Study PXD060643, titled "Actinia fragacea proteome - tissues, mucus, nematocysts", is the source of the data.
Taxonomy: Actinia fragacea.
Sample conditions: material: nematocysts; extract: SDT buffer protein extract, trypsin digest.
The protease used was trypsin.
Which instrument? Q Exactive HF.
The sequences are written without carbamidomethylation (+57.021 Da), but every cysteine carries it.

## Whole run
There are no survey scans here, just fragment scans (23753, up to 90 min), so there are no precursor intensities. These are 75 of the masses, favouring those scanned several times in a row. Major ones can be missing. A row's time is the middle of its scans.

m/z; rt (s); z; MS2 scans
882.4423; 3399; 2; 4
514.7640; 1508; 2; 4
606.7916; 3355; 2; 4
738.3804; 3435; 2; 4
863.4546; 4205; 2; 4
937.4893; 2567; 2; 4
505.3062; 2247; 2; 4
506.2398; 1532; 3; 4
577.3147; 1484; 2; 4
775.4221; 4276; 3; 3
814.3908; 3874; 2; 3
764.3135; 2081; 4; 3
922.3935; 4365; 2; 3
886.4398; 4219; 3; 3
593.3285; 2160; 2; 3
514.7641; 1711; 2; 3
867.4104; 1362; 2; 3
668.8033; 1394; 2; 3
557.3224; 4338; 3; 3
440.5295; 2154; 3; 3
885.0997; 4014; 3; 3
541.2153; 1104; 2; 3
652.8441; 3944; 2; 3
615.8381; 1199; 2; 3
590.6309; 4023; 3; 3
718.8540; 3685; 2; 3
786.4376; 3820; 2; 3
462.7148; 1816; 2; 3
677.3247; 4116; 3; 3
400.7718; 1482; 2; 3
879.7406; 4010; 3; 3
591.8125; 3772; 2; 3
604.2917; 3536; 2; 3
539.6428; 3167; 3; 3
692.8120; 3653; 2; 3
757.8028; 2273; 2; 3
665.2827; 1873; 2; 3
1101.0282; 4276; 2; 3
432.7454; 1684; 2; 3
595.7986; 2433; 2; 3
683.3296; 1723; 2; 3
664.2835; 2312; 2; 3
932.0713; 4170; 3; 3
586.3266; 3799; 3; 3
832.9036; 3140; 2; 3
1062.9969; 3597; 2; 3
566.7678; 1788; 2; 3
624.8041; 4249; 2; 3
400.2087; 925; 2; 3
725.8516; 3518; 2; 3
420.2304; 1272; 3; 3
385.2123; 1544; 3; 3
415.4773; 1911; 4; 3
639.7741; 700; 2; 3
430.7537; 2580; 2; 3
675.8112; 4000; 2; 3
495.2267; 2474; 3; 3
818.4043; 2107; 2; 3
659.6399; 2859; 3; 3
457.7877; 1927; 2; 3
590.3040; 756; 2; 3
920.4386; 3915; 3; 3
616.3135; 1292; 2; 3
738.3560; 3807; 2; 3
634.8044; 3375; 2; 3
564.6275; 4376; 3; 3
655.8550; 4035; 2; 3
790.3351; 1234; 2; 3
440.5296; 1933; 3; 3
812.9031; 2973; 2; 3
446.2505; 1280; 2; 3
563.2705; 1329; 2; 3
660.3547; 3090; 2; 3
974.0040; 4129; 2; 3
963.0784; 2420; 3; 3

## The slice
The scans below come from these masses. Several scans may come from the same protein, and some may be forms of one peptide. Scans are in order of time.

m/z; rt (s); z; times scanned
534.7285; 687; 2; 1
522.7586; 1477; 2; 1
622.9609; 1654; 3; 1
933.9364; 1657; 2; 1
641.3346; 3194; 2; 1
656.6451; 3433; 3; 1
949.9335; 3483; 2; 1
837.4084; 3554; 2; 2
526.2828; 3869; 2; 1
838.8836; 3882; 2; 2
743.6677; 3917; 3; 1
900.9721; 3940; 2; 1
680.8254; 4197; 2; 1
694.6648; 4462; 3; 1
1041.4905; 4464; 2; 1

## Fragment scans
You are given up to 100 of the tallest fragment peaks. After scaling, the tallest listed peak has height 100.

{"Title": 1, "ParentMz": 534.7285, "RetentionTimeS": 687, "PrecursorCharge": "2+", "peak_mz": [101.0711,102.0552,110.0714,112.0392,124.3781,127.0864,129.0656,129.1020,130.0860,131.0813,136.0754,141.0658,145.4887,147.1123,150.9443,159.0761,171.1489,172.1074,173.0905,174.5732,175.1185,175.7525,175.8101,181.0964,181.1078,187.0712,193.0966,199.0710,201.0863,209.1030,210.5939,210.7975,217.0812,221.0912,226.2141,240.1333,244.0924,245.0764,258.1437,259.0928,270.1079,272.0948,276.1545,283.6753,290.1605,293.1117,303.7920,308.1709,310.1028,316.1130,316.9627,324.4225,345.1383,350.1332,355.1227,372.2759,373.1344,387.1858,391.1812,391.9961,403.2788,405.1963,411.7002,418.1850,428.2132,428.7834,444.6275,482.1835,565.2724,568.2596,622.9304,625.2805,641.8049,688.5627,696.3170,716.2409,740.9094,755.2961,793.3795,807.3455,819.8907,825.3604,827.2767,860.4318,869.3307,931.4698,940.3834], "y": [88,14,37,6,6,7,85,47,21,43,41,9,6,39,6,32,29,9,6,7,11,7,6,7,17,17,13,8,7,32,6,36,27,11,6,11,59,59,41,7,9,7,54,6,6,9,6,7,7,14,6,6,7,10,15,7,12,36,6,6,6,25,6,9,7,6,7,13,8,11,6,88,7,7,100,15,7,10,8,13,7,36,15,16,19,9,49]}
Labelled peaks:
101.07	a2
102.06	imm E
129.07	b2
129.10	y1-H2O
130.09	y1-NH3
136.08	imm Y
147.11	y1
159.08	int AD-CO
173.09	int EA-CO
187.07	int AD
193.10	int GY-CO
201.09	int EA
217.08	int DE-CO
221.09	int GY
244.09	b3
245.08	int DE
258.14	y2-H2O
259.09	int EE
276.15	y2
293.11	int YE
316.11	int ADE
345.14	a4
350.13	int GYE
355.12	b4-H2O
373.13	b4
387.19	y3-H2O
405.20	y3
568.26	y4
625.28	y5
696.32	y6
807.35	y7-H2O
825.36	y7
940.38	y8
Sequences that fit:
  GADEAGYEEK (confident)
Protein: serine--tRNA ligase (LOC116300296, A0A6P8IA72, Actinia tenebrosa)
Apparently also in the isolation window: HAVQELDEK (2+), giving b2 209.10, b3 308.17, y3 391.18, b5 565.27, b7 793.38, y7 860.43, y8 931.47

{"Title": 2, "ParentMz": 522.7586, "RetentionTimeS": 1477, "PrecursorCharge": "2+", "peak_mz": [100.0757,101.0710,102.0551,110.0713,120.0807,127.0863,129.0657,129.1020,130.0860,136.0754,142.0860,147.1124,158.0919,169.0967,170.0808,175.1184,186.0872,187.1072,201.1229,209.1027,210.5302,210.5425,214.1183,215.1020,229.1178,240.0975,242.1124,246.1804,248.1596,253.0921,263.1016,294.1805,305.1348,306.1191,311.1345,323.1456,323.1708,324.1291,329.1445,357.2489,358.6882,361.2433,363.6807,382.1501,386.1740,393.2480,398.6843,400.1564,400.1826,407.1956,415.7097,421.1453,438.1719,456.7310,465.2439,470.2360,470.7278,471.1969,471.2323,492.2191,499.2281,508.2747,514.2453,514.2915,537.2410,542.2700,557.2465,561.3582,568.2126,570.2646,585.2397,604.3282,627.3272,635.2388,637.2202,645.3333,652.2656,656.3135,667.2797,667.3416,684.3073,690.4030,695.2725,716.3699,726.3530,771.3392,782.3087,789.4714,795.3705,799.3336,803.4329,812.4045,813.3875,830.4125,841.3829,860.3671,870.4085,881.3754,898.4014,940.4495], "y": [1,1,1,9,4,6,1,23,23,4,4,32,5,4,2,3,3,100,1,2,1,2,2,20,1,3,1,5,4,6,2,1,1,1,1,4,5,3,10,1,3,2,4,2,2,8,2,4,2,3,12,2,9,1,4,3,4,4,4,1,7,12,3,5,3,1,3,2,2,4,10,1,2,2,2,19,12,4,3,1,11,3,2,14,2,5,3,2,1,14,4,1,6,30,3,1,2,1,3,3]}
Labelled peaks:
110.07	imm H
120.08	imm F
129.10	y1-H2O
130.09	y1-NH3
147.11	y1
158.09	int NA-CO
186.09	int NA
187.11	a2
209.10	int AH
214.12	int VN
215.10	b2
246.18	y2
253.09	int HD
263.10	int DF
311.13	b3-H2O
323.15	int NAH
323.17	y5^2+
324.13	int AHD
329.14	b3
358.69	y6^2+
393.25	y3
400.18	b4
407.20	y7-NH3^2+
415.71	y7^2+
438.17	int NAHD
456.73	y8-NH3^2+
465.24	y8^2+
471.20	int AHDF
499.23	int HDFV
508.27	y4
514.25	parent-NH3^2+
537.24	b5
627.33	y5-H2O
635.24	b6-NH3
645.33	y5
652.27	b6
716.37	y6
771.34	a7
782.31	b7-NH3
799.33	b7
812.40	y7-H2O
813.39	y7-NH3
830.41	y7
870.41	a8
881.38	b8-NH3
898.40	b8
Sequences that fit:
  DVNAHDFVK (confident)
Protein: 40S ribosomal protein S19-like (LOC116295567, A0A6P8HV75, Actinia tenebrosa)

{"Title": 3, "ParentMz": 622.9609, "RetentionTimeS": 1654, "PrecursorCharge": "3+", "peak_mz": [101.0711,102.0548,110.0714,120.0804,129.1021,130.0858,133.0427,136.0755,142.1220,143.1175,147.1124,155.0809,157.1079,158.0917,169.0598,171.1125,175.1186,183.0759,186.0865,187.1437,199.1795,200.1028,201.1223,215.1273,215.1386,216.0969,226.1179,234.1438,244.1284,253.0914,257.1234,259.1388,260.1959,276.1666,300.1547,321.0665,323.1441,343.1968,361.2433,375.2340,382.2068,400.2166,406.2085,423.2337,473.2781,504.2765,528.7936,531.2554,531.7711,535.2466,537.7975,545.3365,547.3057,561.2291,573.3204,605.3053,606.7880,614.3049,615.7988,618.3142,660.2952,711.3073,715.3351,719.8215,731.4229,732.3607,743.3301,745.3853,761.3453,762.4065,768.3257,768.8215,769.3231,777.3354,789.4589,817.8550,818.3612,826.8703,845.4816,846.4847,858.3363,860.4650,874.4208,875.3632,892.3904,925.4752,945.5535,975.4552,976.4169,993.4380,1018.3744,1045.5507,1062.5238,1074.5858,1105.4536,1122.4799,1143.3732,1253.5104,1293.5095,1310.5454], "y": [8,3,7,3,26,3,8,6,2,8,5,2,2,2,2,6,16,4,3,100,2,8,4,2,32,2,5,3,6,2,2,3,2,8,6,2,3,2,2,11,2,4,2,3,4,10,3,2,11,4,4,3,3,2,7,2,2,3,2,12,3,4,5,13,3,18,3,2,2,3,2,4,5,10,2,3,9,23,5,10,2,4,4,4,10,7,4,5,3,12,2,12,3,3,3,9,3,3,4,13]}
Labelled peaks:
102.05	imm E
133.04	imm C(cam)
157.11	y1-H2O
158.09	y1-NH3
175.12	y1
187.14	a2
201.12	int VT
215.14	b2
244.13	y4-NH3^2+
259.14	y2-NH3
276.17	y2
343.20	int VDK
375.23	y3
400.22	int VDKG
504.28	y4
618.31	y5
711.31	y12-NH3^2+
715.34	y6-NH3
719.82	y12^2+
732.36	y6
745.39	b7
768.33	y13-H2O^2+
768.82	y13-NH3^2+
769.32	y13-NH3^2+ isotope
777.34	y13^2+
817.86	y14-H2O^2+
818.36	y14-NH3^2+
826.87	y14^2+
874.42	b8
875.36	y7-NH3
892.39	y7
976.42	y8-NH3
993.44	y8
1105.45	y9-NH3
1122.48	y9
1253.51	y10
1293.51	y11-NH3
1310.55	y11
Sequences that fit:
  TLVDKGMETCNNEVTR (confident)
Protein: serine--tRNA ligase (LOC116300296, A0A6P8IA72, Actinia tenebrosa)

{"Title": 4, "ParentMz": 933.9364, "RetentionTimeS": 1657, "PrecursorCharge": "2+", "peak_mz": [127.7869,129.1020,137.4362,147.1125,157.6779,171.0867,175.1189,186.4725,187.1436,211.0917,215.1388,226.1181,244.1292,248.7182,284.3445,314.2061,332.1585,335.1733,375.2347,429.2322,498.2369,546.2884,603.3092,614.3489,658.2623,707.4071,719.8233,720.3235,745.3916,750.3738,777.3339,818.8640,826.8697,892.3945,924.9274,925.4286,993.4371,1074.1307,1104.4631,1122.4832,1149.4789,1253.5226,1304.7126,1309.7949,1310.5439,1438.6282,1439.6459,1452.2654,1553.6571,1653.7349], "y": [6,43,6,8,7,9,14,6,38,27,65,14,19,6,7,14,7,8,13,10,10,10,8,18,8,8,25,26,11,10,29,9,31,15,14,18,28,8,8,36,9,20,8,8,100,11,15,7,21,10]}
Same neutral mass as scan 3, in a different charge state and at about the same time. Shared peaks include scan 3's y7, y8, y9, y10, y11, y12^2+, y13^2+ and y14^2+.
Labelled peaks:
175.12	y1
187.14	a2
215.14	b2
244.13	int DK
314.21	b3
375.23	y3
429.23	b4
614.35	b6
719.82	y12^2+
720.32	y12^2+ isotope
745.39	b7
777.33	y13^2+
826.87	y14^2+
892.39	y7
924.93	parent-H2O^2+
925.43	parent-NH3^2+
993.44	y8
1104.46	y9-H2O
1122.48	y9
1253.52	y10
1310.54	y11
1438.63	y12
1553.66	y13
Sequences that fit:
  TLVDKGMETCNNEVTR (confident)
Protein: serine--tRNA ligase (LOC116300296, A0A6P8IA72, Actinia tenebrosa)

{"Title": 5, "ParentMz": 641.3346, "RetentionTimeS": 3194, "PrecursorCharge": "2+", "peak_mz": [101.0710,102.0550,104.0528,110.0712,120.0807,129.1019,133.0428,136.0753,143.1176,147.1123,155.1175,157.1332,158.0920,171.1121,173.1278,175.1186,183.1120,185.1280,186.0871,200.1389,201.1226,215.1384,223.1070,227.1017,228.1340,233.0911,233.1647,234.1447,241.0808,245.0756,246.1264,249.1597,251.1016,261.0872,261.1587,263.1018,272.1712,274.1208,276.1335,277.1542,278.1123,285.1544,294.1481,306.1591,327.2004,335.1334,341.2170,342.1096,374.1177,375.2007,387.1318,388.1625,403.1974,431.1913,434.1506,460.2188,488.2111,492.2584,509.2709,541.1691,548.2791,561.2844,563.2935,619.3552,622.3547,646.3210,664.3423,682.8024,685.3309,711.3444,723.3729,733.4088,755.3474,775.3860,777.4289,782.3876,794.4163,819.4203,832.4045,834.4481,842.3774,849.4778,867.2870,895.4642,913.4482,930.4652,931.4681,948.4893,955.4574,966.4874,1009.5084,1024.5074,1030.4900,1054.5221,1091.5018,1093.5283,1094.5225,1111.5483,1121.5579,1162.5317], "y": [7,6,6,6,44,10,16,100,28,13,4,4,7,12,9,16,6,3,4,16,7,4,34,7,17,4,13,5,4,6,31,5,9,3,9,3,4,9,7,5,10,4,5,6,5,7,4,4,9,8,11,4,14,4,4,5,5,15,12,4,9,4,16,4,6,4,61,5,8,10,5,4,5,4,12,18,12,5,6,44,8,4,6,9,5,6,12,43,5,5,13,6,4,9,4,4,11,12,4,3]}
Labelled peaks:
104.05	imm M
136.08	imm Y
143.12	a2
158.09	y1-NH3
171.11	b2
175.12	y1
285.15	int NGL
306.16	y2
335.13	int YNG
431.19	b4-NH3
488.21	b5-NH3
492.26	y4
563.29	y5
664.34	y6
777.43	y7
834.45	y8
931.47	y9-NH3
948.49	y9
1094.52	y10-NH3
1111.55	y10
Sequences that fit:
  GLYNGLTASVMR (confident)
Protein: Mitochondrial dicarboxylate carrier-like (LOC116298911, A0A6P8I7W6, Actinia tenebrosa)

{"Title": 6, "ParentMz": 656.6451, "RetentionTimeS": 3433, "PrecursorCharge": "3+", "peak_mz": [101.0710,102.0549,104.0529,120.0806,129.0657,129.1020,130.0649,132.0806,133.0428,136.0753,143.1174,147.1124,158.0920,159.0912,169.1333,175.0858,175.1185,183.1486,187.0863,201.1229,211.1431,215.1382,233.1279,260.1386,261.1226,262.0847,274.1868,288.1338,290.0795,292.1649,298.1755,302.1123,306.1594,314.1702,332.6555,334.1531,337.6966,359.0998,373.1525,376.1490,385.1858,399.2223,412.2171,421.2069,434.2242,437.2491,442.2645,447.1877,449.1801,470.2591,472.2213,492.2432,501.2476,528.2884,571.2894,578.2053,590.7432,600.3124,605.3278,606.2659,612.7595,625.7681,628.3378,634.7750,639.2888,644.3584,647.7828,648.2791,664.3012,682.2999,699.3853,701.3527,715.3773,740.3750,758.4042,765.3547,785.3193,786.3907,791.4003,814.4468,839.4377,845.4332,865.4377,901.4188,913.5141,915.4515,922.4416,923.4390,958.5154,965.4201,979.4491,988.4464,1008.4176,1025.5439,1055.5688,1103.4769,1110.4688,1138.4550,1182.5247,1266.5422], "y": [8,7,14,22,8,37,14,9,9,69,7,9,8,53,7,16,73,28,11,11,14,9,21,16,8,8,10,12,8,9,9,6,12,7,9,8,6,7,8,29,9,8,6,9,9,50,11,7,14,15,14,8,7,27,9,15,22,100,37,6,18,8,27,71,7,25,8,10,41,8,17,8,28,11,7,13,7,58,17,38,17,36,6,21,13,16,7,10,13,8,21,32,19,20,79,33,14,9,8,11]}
Labelled peaks:
102.05	imm E
136.08	imm Y
158.09	y1-NH3
159.09	imm W
175.12	y1
274.19	y2
292.16	b2
314.17	int ELA
376.15	int PYD
385.19	y5-NH3^2+
421.21	b3
437.25	y3
442.26	int KELA
447.19	int APYD
578.21	int PYDSD
600.31	y4
605.33	b5
682.30	y10^2+
765.35	y12-H2O^2+
786.39	y5
865.44	b7
901.42	y6
988.45	y7
1103.48	y8
1182.52	b10
1266.54	y9
Sequences that fit:
  YKELAPYDSDWYYVR (confident)
Protein: 40S ribosomal protein S19-like (LOC116295567, A0A6P8HV75, Actinia tenebrosa)

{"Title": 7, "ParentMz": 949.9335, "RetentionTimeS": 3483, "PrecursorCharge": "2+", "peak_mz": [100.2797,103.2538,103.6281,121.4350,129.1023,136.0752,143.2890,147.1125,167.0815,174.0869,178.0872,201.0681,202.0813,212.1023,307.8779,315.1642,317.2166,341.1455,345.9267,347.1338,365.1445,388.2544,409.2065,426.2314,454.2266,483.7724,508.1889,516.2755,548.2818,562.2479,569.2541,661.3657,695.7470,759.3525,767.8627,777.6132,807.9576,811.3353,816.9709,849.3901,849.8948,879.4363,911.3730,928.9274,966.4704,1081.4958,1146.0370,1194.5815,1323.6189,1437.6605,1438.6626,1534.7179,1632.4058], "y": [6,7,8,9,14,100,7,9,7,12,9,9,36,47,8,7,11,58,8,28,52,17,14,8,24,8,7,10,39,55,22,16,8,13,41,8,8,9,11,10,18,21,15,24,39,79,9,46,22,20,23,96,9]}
Labelled peaks:
129.10	y1-H2O
136.08	imm Y
147.11	y1
174.09	a2
202.08	b2
212.10	int PN
317.22	y3
341.15	int PNE
347.13	b3-H2O
365.14	b3
388.25	y4
454.23	int PNEI
548.28	y5
569.25	int PNEID
661.37	y6
759.35	y14-NH3^2+
767.86	y14^2+
849.39	y15^2+
849.89	y15^2+ isotope
879.44	y8
966.47	y9
1081.50	y10
1194.58	y11
1323.62	y12
1437.66	y13
1438.66	y13 isotope
1534.72	y14
Sequences that fit:
  NSYPNEIDSSMICAGLK (confident)
Protein: Anionic trypsin-1-like (LOC116304396, A0A6P8IUY3, Actinia tenebrosa)

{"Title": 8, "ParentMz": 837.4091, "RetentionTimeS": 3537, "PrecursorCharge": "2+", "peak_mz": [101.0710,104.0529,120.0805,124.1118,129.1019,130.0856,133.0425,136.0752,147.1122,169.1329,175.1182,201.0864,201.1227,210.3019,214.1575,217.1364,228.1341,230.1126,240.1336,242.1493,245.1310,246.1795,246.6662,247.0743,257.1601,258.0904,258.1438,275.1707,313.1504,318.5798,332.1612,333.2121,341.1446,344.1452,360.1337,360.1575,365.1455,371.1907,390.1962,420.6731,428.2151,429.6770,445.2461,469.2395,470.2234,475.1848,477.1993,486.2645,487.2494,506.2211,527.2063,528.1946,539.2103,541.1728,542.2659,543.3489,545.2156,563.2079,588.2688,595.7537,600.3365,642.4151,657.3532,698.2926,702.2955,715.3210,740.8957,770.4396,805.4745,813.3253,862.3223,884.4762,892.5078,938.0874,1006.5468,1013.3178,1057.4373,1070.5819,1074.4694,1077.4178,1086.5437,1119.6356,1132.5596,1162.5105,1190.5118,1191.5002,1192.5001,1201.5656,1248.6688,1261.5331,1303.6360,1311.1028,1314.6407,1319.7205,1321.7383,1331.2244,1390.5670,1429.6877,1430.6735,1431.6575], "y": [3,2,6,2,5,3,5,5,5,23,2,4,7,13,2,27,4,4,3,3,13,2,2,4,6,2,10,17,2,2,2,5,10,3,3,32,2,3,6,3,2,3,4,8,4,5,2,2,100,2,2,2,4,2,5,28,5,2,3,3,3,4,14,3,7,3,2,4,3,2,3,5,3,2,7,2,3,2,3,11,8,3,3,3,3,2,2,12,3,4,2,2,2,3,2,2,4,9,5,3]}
Labelled peaks:
101.07	imm Q
104.05	imm M
129.10	y1-H2O
130.09	y1-NH3
147.11	y1
217.14	a2
228.13	int NL
245.13	b2
247.07	int MD
257.16	y2-H2O
258.14	y2-NH3
275.17	y2
332.16	a3
341.14	int PDQ
344.15	int DID
360.16	b3
390.20	y3
469.24	y4-H2O
470.22	y4-NH3
475.18	int MDID
487.25	y4
588.27	b5
600.34	y5
657.35	y6
770.44	y7
884.48	y8
1057.44	b10-NH3
1074.47	b10
1086.54	y10
1201.57	y11
1314.64	y12
1429.69	y13
Sequences that fit:
  LMDIDSDNLGIPDQK (confident)
Protein: DNA sliding clamp PCNA (LOC116290834, A0A6P8HFP8, Actinia tenebrosa)

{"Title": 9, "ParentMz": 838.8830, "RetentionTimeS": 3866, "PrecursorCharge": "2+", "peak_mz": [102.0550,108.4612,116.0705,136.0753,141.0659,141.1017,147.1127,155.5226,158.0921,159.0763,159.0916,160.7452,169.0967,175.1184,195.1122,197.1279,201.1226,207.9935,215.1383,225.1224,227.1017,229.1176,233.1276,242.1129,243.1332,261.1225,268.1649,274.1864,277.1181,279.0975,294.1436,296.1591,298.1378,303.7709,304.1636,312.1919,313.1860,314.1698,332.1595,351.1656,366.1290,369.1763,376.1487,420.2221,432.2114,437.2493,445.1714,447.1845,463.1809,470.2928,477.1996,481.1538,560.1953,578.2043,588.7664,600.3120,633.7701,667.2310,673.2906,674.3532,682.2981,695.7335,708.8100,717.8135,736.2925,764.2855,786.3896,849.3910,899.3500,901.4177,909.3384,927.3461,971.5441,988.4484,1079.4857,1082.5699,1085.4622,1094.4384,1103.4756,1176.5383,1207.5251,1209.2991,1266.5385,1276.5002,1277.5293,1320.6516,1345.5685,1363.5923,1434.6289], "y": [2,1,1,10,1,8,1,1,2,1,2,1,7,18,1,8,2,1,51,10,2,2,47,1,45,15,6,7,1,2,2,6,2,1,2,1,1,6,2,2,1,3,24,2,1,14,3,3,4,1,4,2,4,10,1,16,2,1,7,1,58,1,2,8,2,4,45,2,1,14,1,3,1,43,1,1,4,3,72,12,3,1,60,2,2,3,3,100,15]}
Against scan 6, this peptide measures about 291.16 Da lighter. Shared peaks include that scan's y3, y4, y5, y6, y7, y8, y9 and y10^2+. Moved by the same mass: scan 6's b5 to 314.17 (b3 here).
Labelled peaks:
102.06	a1
136.08	imm Y
141.10	int AP-CO
158.09	y1-NH3
159.09	imm W
169.10	int AP
175.12	y1
215.14	a2
225.12	b2-H2O
233.13	int PY-CO
243.13	b2
261.12	int PY
274.19	y2
279.10	int YD
296.16	b3-H2O
314.17	b3
332.16	int APY
366.13	int YDS
376.15	int PYD
420.22	y3-NH3
437.25	y3
447.18	int APYD
463.18	int PYDS
481.15	int YDSD
578.20	int PYDSD
600.31	y4
633.77	y9^2+
673.29	y10-H2O^2+
682.30	y10^2+
708.81	y11-H2O^2+
717.81	y11^2+
764.29	int PYDSDW
786.39	y5
901.42	y6
988.45	y7
1085.46	y8-H2O
1103.48	y8
1266.54	y9
1345.57	y10-H2O
1363.59	y10
1434.63	y11
Sequences that fit:
  ELAPYDSDWYYVR (confident)
Protein: 40S ribosomal protein S19-like (LOC116295567, A0A6P8HV75, Actinia tenebrosa)

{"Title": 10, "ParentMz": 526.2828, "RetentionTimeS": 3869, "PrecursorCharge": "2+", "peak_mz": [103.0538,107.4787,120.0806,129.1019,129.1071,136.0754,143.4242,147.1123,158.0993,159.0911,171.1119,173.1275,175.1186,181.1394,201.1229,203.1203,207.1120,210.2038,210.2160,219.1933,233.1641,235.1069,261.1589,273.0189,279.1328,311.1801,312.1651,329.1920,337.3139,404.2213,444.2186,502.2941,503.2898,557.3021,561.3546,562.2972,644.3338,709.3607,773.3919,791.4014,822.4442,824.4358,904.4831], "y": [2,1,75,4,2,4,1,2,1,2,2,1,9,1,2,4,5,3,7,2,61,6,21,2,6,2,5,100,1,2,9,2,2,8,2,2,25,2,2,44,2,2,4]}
Labelled peaks:
120.08	imm F
173.13	int SI-CO
175.12	y1
201.12	int SI
207.11	int FS-CO
233.16	a2
235.11	int FS
261.16	b2
311.18	y3-H2O
312.17	y3-NH3
329.19	y3
444.22	y4
557.30	y5
644.33	y6
773.39	y7-H2O
791.40	y7
904.48	y8
Sequences that fit:
  FLFSIDPGR (confident)
Protein: Metalloendopeptidase (LOC116307179, A0A6P8J5J0, Actinia tenebrosa)

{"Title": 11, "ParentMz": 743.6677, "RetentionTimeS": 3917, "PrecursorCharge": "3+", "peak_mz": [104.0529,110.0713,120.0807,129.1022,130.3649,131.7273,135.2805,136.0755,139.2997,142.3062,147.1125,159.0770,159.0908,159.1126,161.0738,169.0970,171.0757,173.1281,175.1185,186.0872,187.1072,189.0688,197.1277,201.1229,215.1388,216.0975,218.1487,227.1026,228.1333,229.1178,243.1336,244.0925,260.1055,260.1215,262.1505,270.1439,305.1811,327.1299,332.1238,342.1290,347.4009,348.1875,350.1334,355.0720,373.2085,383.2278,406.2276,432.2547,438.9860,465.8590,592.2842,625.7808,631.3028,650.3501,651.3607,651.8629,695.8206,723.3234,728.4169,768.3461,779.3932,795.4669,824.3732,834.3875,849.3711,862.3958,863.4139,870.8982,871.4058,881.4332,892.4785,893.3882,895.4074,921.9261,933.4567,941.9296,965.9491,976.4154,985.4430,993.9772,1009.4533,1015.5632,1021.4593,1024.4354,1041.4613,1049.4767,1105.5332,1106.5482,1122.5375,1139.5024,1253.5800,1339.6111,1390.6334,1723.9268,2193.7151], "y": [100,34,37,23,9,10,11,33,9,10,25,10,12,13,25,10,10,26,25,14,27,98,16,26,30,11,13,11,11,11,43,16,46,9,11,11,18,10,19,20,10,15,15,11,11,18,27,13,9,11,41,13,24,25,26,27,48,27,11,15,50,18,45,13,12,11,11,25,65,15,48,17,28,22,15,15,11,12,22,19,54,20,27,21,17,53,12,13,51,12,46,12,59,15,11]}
Labelled peaks:
104.05	imm M
110.07	imm H
136.08	imm Y
159.08	int AS
159.11	int VS-CO
161.07	a2
169.10	int VS-H2O
175.12	y1
186.09	int NA
187.11	int VS
189.07	b2
216.10	int GAS
228.13	int LN
260.11	b3
260.12	int AST
262.15	y2
432.25	y4
592.28	y5
695.82	y12^2+
723.32	y6
824.37	y7
895.41	y8
941.93	y16^2+
976.42	b9
985.44	y17^2+
1009.45	y9
1049.48	y19^2+
1122.54	y10
1253.58	y11
1390.63	y12
Sequences that fit:
  MGASTEYVHMLNATMCAVSR (confident)
Protein: serine--tRNA ligase (LOC116300296, A0A6P8IA72, Actinia tenebrosa)

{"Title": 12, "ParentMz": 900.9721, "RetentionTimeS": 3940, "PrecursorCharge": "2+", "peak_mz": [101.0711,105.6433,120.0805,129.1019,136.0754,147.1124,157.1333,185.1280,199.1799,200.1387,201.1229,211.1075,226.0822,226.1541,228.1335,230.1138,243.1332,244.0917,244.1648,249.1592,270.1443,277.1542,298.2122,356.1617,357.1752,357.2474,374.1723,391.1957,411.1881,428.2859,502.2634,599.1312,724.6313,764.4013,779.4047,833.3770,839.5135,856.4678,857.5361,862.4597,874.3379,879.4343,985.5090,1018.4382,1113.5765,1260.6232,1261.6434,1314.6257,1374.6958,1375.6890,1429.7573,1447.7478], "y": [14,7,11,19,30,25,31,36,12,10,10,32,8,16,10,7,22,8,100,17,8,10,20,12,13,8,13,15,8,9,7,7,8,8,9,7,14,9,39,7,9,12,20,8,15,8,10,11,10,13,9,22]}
Labelled peaks:
101.07	imm Q
120.08	imm F
129.10	y1-H2O
147.11	y1
157.13	a2
185.13	b2
226.15	y2-H2O
244.16	y2
298.21	b3
357.18	int LEN
357.25	y3
428.29	y4
856.47	y8
985.51	y9
1113.58	y10
1374.70	y12
1375.69	y12 isotope
Sequences that fit:
  AILENFQEEEGIAIPK (confident)
Protein: serine--tRNA ligase (LOC116300296, A0A6P8IA72, Actinia tenebrosa)

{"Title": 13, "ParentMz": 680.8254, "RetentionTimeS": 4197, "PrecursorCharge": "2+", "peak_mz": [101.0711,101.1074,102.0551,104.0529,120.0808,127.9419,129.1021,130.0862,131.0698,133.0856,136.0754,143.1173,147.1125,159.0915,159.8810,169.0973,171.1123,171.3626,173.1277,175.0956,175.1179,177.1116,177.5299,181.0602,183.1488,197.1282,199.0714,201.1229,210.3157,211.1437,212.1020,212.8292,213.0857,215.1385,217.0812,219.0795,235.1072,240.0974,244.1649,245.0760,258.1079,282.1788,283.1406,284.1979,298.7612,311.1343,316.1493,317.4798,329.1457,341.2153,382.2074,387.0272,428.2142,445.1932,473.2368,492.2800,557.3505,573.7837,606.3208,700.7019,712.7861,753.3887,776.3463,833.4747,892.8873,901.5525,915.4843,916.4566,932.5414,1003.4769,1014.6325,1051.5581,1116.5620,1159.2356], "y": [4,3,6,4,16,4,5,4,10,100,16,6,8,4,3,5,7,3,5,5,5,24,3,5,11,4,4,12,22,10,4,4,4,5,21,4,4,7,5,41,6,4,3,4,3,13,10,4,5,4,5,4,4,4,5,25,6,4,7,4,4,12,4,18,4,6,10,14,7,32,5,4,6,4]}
Labelled peaks:
101.11	imm K
102.06	imm E
120.08	imm F
129.10	y1-H2O
130.09	y1-NH3
136.08	imm Y
147.11	y1
217.08	a2
245.08	b2
445.19	b4
492.28	y4
606.32	y5
753.39	y6
916.46	y7
1003.48	y8
1116.56	y9
Sequences that fit:
  DEISYFNPFTK (confident)
Protein: Phosphoinositide phospholipase C (LOC116308675, A0A6P8J5N1, Actinia tenebrosa)

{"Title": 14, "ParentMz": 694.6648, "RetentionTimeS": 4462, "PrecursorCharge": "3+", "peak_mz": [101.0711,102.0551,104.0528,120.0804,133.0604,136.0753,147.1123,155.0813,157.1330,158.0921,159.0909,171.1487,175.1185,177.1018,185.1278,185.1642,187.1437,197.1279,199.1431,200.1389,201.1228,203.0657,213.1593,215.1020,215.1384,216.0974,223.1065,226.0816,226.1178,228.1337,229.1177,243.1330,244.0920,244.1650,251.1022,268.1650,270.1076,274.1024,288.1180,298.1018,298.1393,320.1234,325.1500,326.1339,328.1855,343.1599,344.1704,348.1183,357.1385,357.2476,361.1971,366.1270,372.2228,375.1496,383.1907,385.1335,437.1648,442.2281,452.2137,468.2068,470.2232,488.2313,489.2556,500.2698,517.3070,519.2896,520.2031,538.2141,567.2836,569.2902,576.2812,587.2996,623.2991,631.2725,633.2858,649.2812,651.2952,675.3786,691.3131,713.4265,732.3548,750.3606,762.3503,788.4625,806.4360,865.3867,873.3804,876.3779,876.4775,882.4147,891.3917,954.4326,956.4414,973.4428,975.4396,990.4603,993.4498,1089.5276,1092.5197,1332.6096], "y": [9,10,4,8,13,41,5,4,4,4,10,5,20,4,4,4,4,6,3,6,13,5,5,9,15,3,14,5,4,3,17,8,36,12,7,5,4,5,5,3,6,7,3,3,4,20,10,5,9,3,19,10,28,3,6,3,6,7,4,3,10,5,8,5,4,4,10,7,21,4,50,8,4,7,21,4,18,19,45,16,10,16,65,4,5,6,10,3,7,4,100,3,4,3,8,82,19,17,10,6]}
Labelled peaks:
101.07	imm Q
102.06	imm E
136.08	imm Y
158.09	y1-NH3
159.09	imm W
171.15	int VV-CO
175.12	y1
185.16	int LV-CO
187.14	int TL-CO
197.13	int TL-H2O
199.14	int VV
200.14	int QV-CO
201.12	int VE-CO
203.07	int SD
213.16	int LV
215.10	int VD
215.14	int TL
216.10	int SQ
223.11	a2
228.13	int QV
229.12	int VE
244.09	int DQ
251.10	b2
270.11	int DAT-H2O
274.10	int SDA
288.12	int DAT
328.19	int LVD
343.16	int VDQ
344.17	y2-NH3
348.12	b3-H2O
361.20	y2
366.13	b3
375.15	int SDAT
437.16	b4
442.23	int VDQV
489.26	y3
520.20	b5-H2O
538.21	b5
576.28	y4
623.30	a6
633.29	b6-H2O
651.30	b6
691.31	y5
732.35	b7-H2O
750.36	b7
762.35	y6
865.39	b8
873.38	y7-H2O
891.39	y7
973.44	y8-NH3
975.44	b9-H2O
990.46	y8
993.45	b9
1089.53	y9
1092.52	b10
1332.61	y11
Sequences that fit:
  YSDATLVDQVVEADSQWR (confident)
Protein: serine--tRNA ligase (LOC116300296, A0A6P8IA72, Actinia tenebrosa)

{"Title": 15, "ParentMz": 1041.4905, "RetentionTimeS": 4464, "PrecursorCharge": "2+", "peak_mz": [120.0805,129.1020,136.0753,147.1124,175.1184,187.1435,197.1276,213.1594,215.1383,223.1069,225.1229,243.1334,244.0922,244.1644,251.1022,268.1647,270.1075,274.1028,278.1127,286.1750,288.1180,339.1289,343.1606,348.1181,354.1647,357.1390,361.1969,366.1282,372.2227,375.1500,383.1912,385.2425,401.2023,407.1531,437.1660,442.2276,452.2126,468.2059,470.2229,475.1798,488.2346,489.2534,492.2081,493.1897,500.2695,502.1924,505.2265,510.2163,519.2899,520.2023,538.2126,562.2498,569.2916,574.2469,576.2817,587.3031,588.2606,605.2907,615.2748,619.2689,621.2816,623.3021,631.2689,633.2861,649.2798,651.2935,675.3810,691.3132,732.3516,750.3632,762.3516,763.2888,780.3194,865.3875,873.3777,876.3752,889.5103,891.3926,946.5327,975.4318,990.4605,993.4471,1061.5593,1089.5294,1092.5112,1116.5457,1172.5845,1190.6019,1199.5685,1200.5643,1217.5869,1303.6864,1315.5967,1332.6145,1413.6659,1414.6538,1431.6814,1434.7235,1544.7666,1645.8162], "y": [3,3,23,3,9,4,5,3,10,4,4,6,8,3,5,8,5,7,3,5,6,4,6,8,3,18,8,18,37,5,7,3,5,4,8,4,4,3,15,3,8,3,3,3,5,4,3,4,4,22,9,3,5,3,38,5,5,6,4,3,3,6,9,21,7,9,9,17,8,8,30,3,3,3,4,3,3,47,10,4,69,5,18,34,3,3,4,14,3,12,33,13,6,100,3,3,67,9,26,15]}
The same neutral mass as scan 14, at another charge and at about the same time. The peaks in common include that scan's y3, y4, y5, y6, y7, y8, y9 and y11.
Labelled peaks:
136.08	imm Y
175.12	y1
187.14	int TL-CO
197.13	int TL-H2O
213.16	int LV
215.14	int TL
223.11	a2
244.09	int DQ
251.10	b2
268.16	int ATL-H2O
270.11	int DAT-H2O
274.10	int SDA
286.18	int ATL
288.12	int DAT
343.16	int VDQ
348.12	b3-H2O
361.20	y2
366.13	b3
375.15	int SDAT
385.24	int ATLV
401.20	int DATL
437.17	b4
442.23	int VDQV
489.25	y3
510.22	a5
520.20	b5-H2O
538.21	b5
576.28	y4
623.30	a6
633.29	b6-H2O
651.29	b6
691.31	y5
732.35	b7-H2O
750.36	b7
762.35	y6
865.39	b8
873.38	y7-H2O
891.39	y7
975.43	b9-H2O
990.46	y8
993.45	b9
1089.53	y9
1092.51	b10
1199.57	y10-H2O
1200.56	y10-NH3
1217.59	y10
1315.60	y11-NH3
1332.61	y11
1413.67	y12-H2O
1414.65	y12-NH3
1431.68	y12
1544.77	y13
1645.82	y14
Sequences that fit:
  YSDATLVDQVVEADSQWR (confident)
Protein: serine--tRNA ligase (LOC116300296, A0A6P8IA72, Actinia tenebrosa)

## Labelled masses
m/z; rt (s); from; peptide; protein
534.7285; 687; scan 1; GADEAGYEEK; serine--tRNA ligase (A0A6P8IA72)
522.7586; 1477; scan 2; DVNAHDFVK; 40S ribosomal protein S19-like (A0A6P8HV75)
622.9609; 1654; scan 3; TLVDKGMETCNNEVTR; serine--tRNA ligase (A0A6P8IA72)
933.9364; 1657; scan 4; TLVDKGMETCNNEVTR; serine--tRNA ligase (A0A6P8IA72)
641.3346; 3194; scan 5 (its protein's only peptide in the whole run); GLYNGLTASVMR; Mitochondrial dicarboxylate carrier-like (A0A6P8I7W6) (rests on one peptide)
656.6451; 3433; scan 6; YKELAPYDSDWYYVR; 40S ribosomal protein S19-like (A0A6P8HV75)
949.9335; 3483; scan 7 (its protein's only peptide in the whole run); NSYPNEIDSSMICAGLK; Anionic trypsin-1-like (A0A6P8IUY3) (rests on one peptide)
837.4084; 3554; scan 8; LMDIDSDNLGIPDQK; DNA sliding clamp PCNA (A0A6P8HFP8)
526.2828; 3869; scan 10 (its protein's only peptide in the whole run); FLFSIDPGR; Metalloendopeptidase (A0A6P8J5J0) (rests on one peptide)
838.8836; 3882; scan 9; ELAPYDSDWYYVR; 40S ribosomal protein S19-like (A0A6P8HV75)
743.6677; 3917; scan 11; MGASTEYVHMLNATMCAVSR; serine--tRNA ligase (A0A6P8IA72)
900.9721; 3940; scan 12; AILENFQEEEGIAIPK; serine--tRNA ligase (A0A6P8IA72)
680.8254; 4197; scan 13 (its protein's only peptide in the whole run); DEISYFNPFTK; Phosphoinositide phospholipase C (A0A6P8J5N1) (rests on one peptide)
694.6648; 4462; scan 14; YSDATLVDQVVEADSQWR; serine--tRNA ligase (A0A6P8IA72)
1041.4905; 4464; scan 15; YSDATLVDQVVEADSQWR; serine--tRNA ligase (A0A6P8IA72)

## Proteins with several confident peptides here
- Scans 1, 3, 4, 11, 12, 14 and 15: 5 peptides of serine--tRNA ligase (LOC116300296, A0A6P8IA72, Actinia tenebrosa). These scans cover residues 27-44, 109-124, 254-263, 413-432 and 436-451 of its 510 residues.
- Scans 2, 6 and 9: 3 peptides of 40S ribosomal protein S19-like (LOC116295567, A0A6P8HV75, Actinia tenebrosa). These scans cover residues 9-17 and 43-57 of its 144 residues.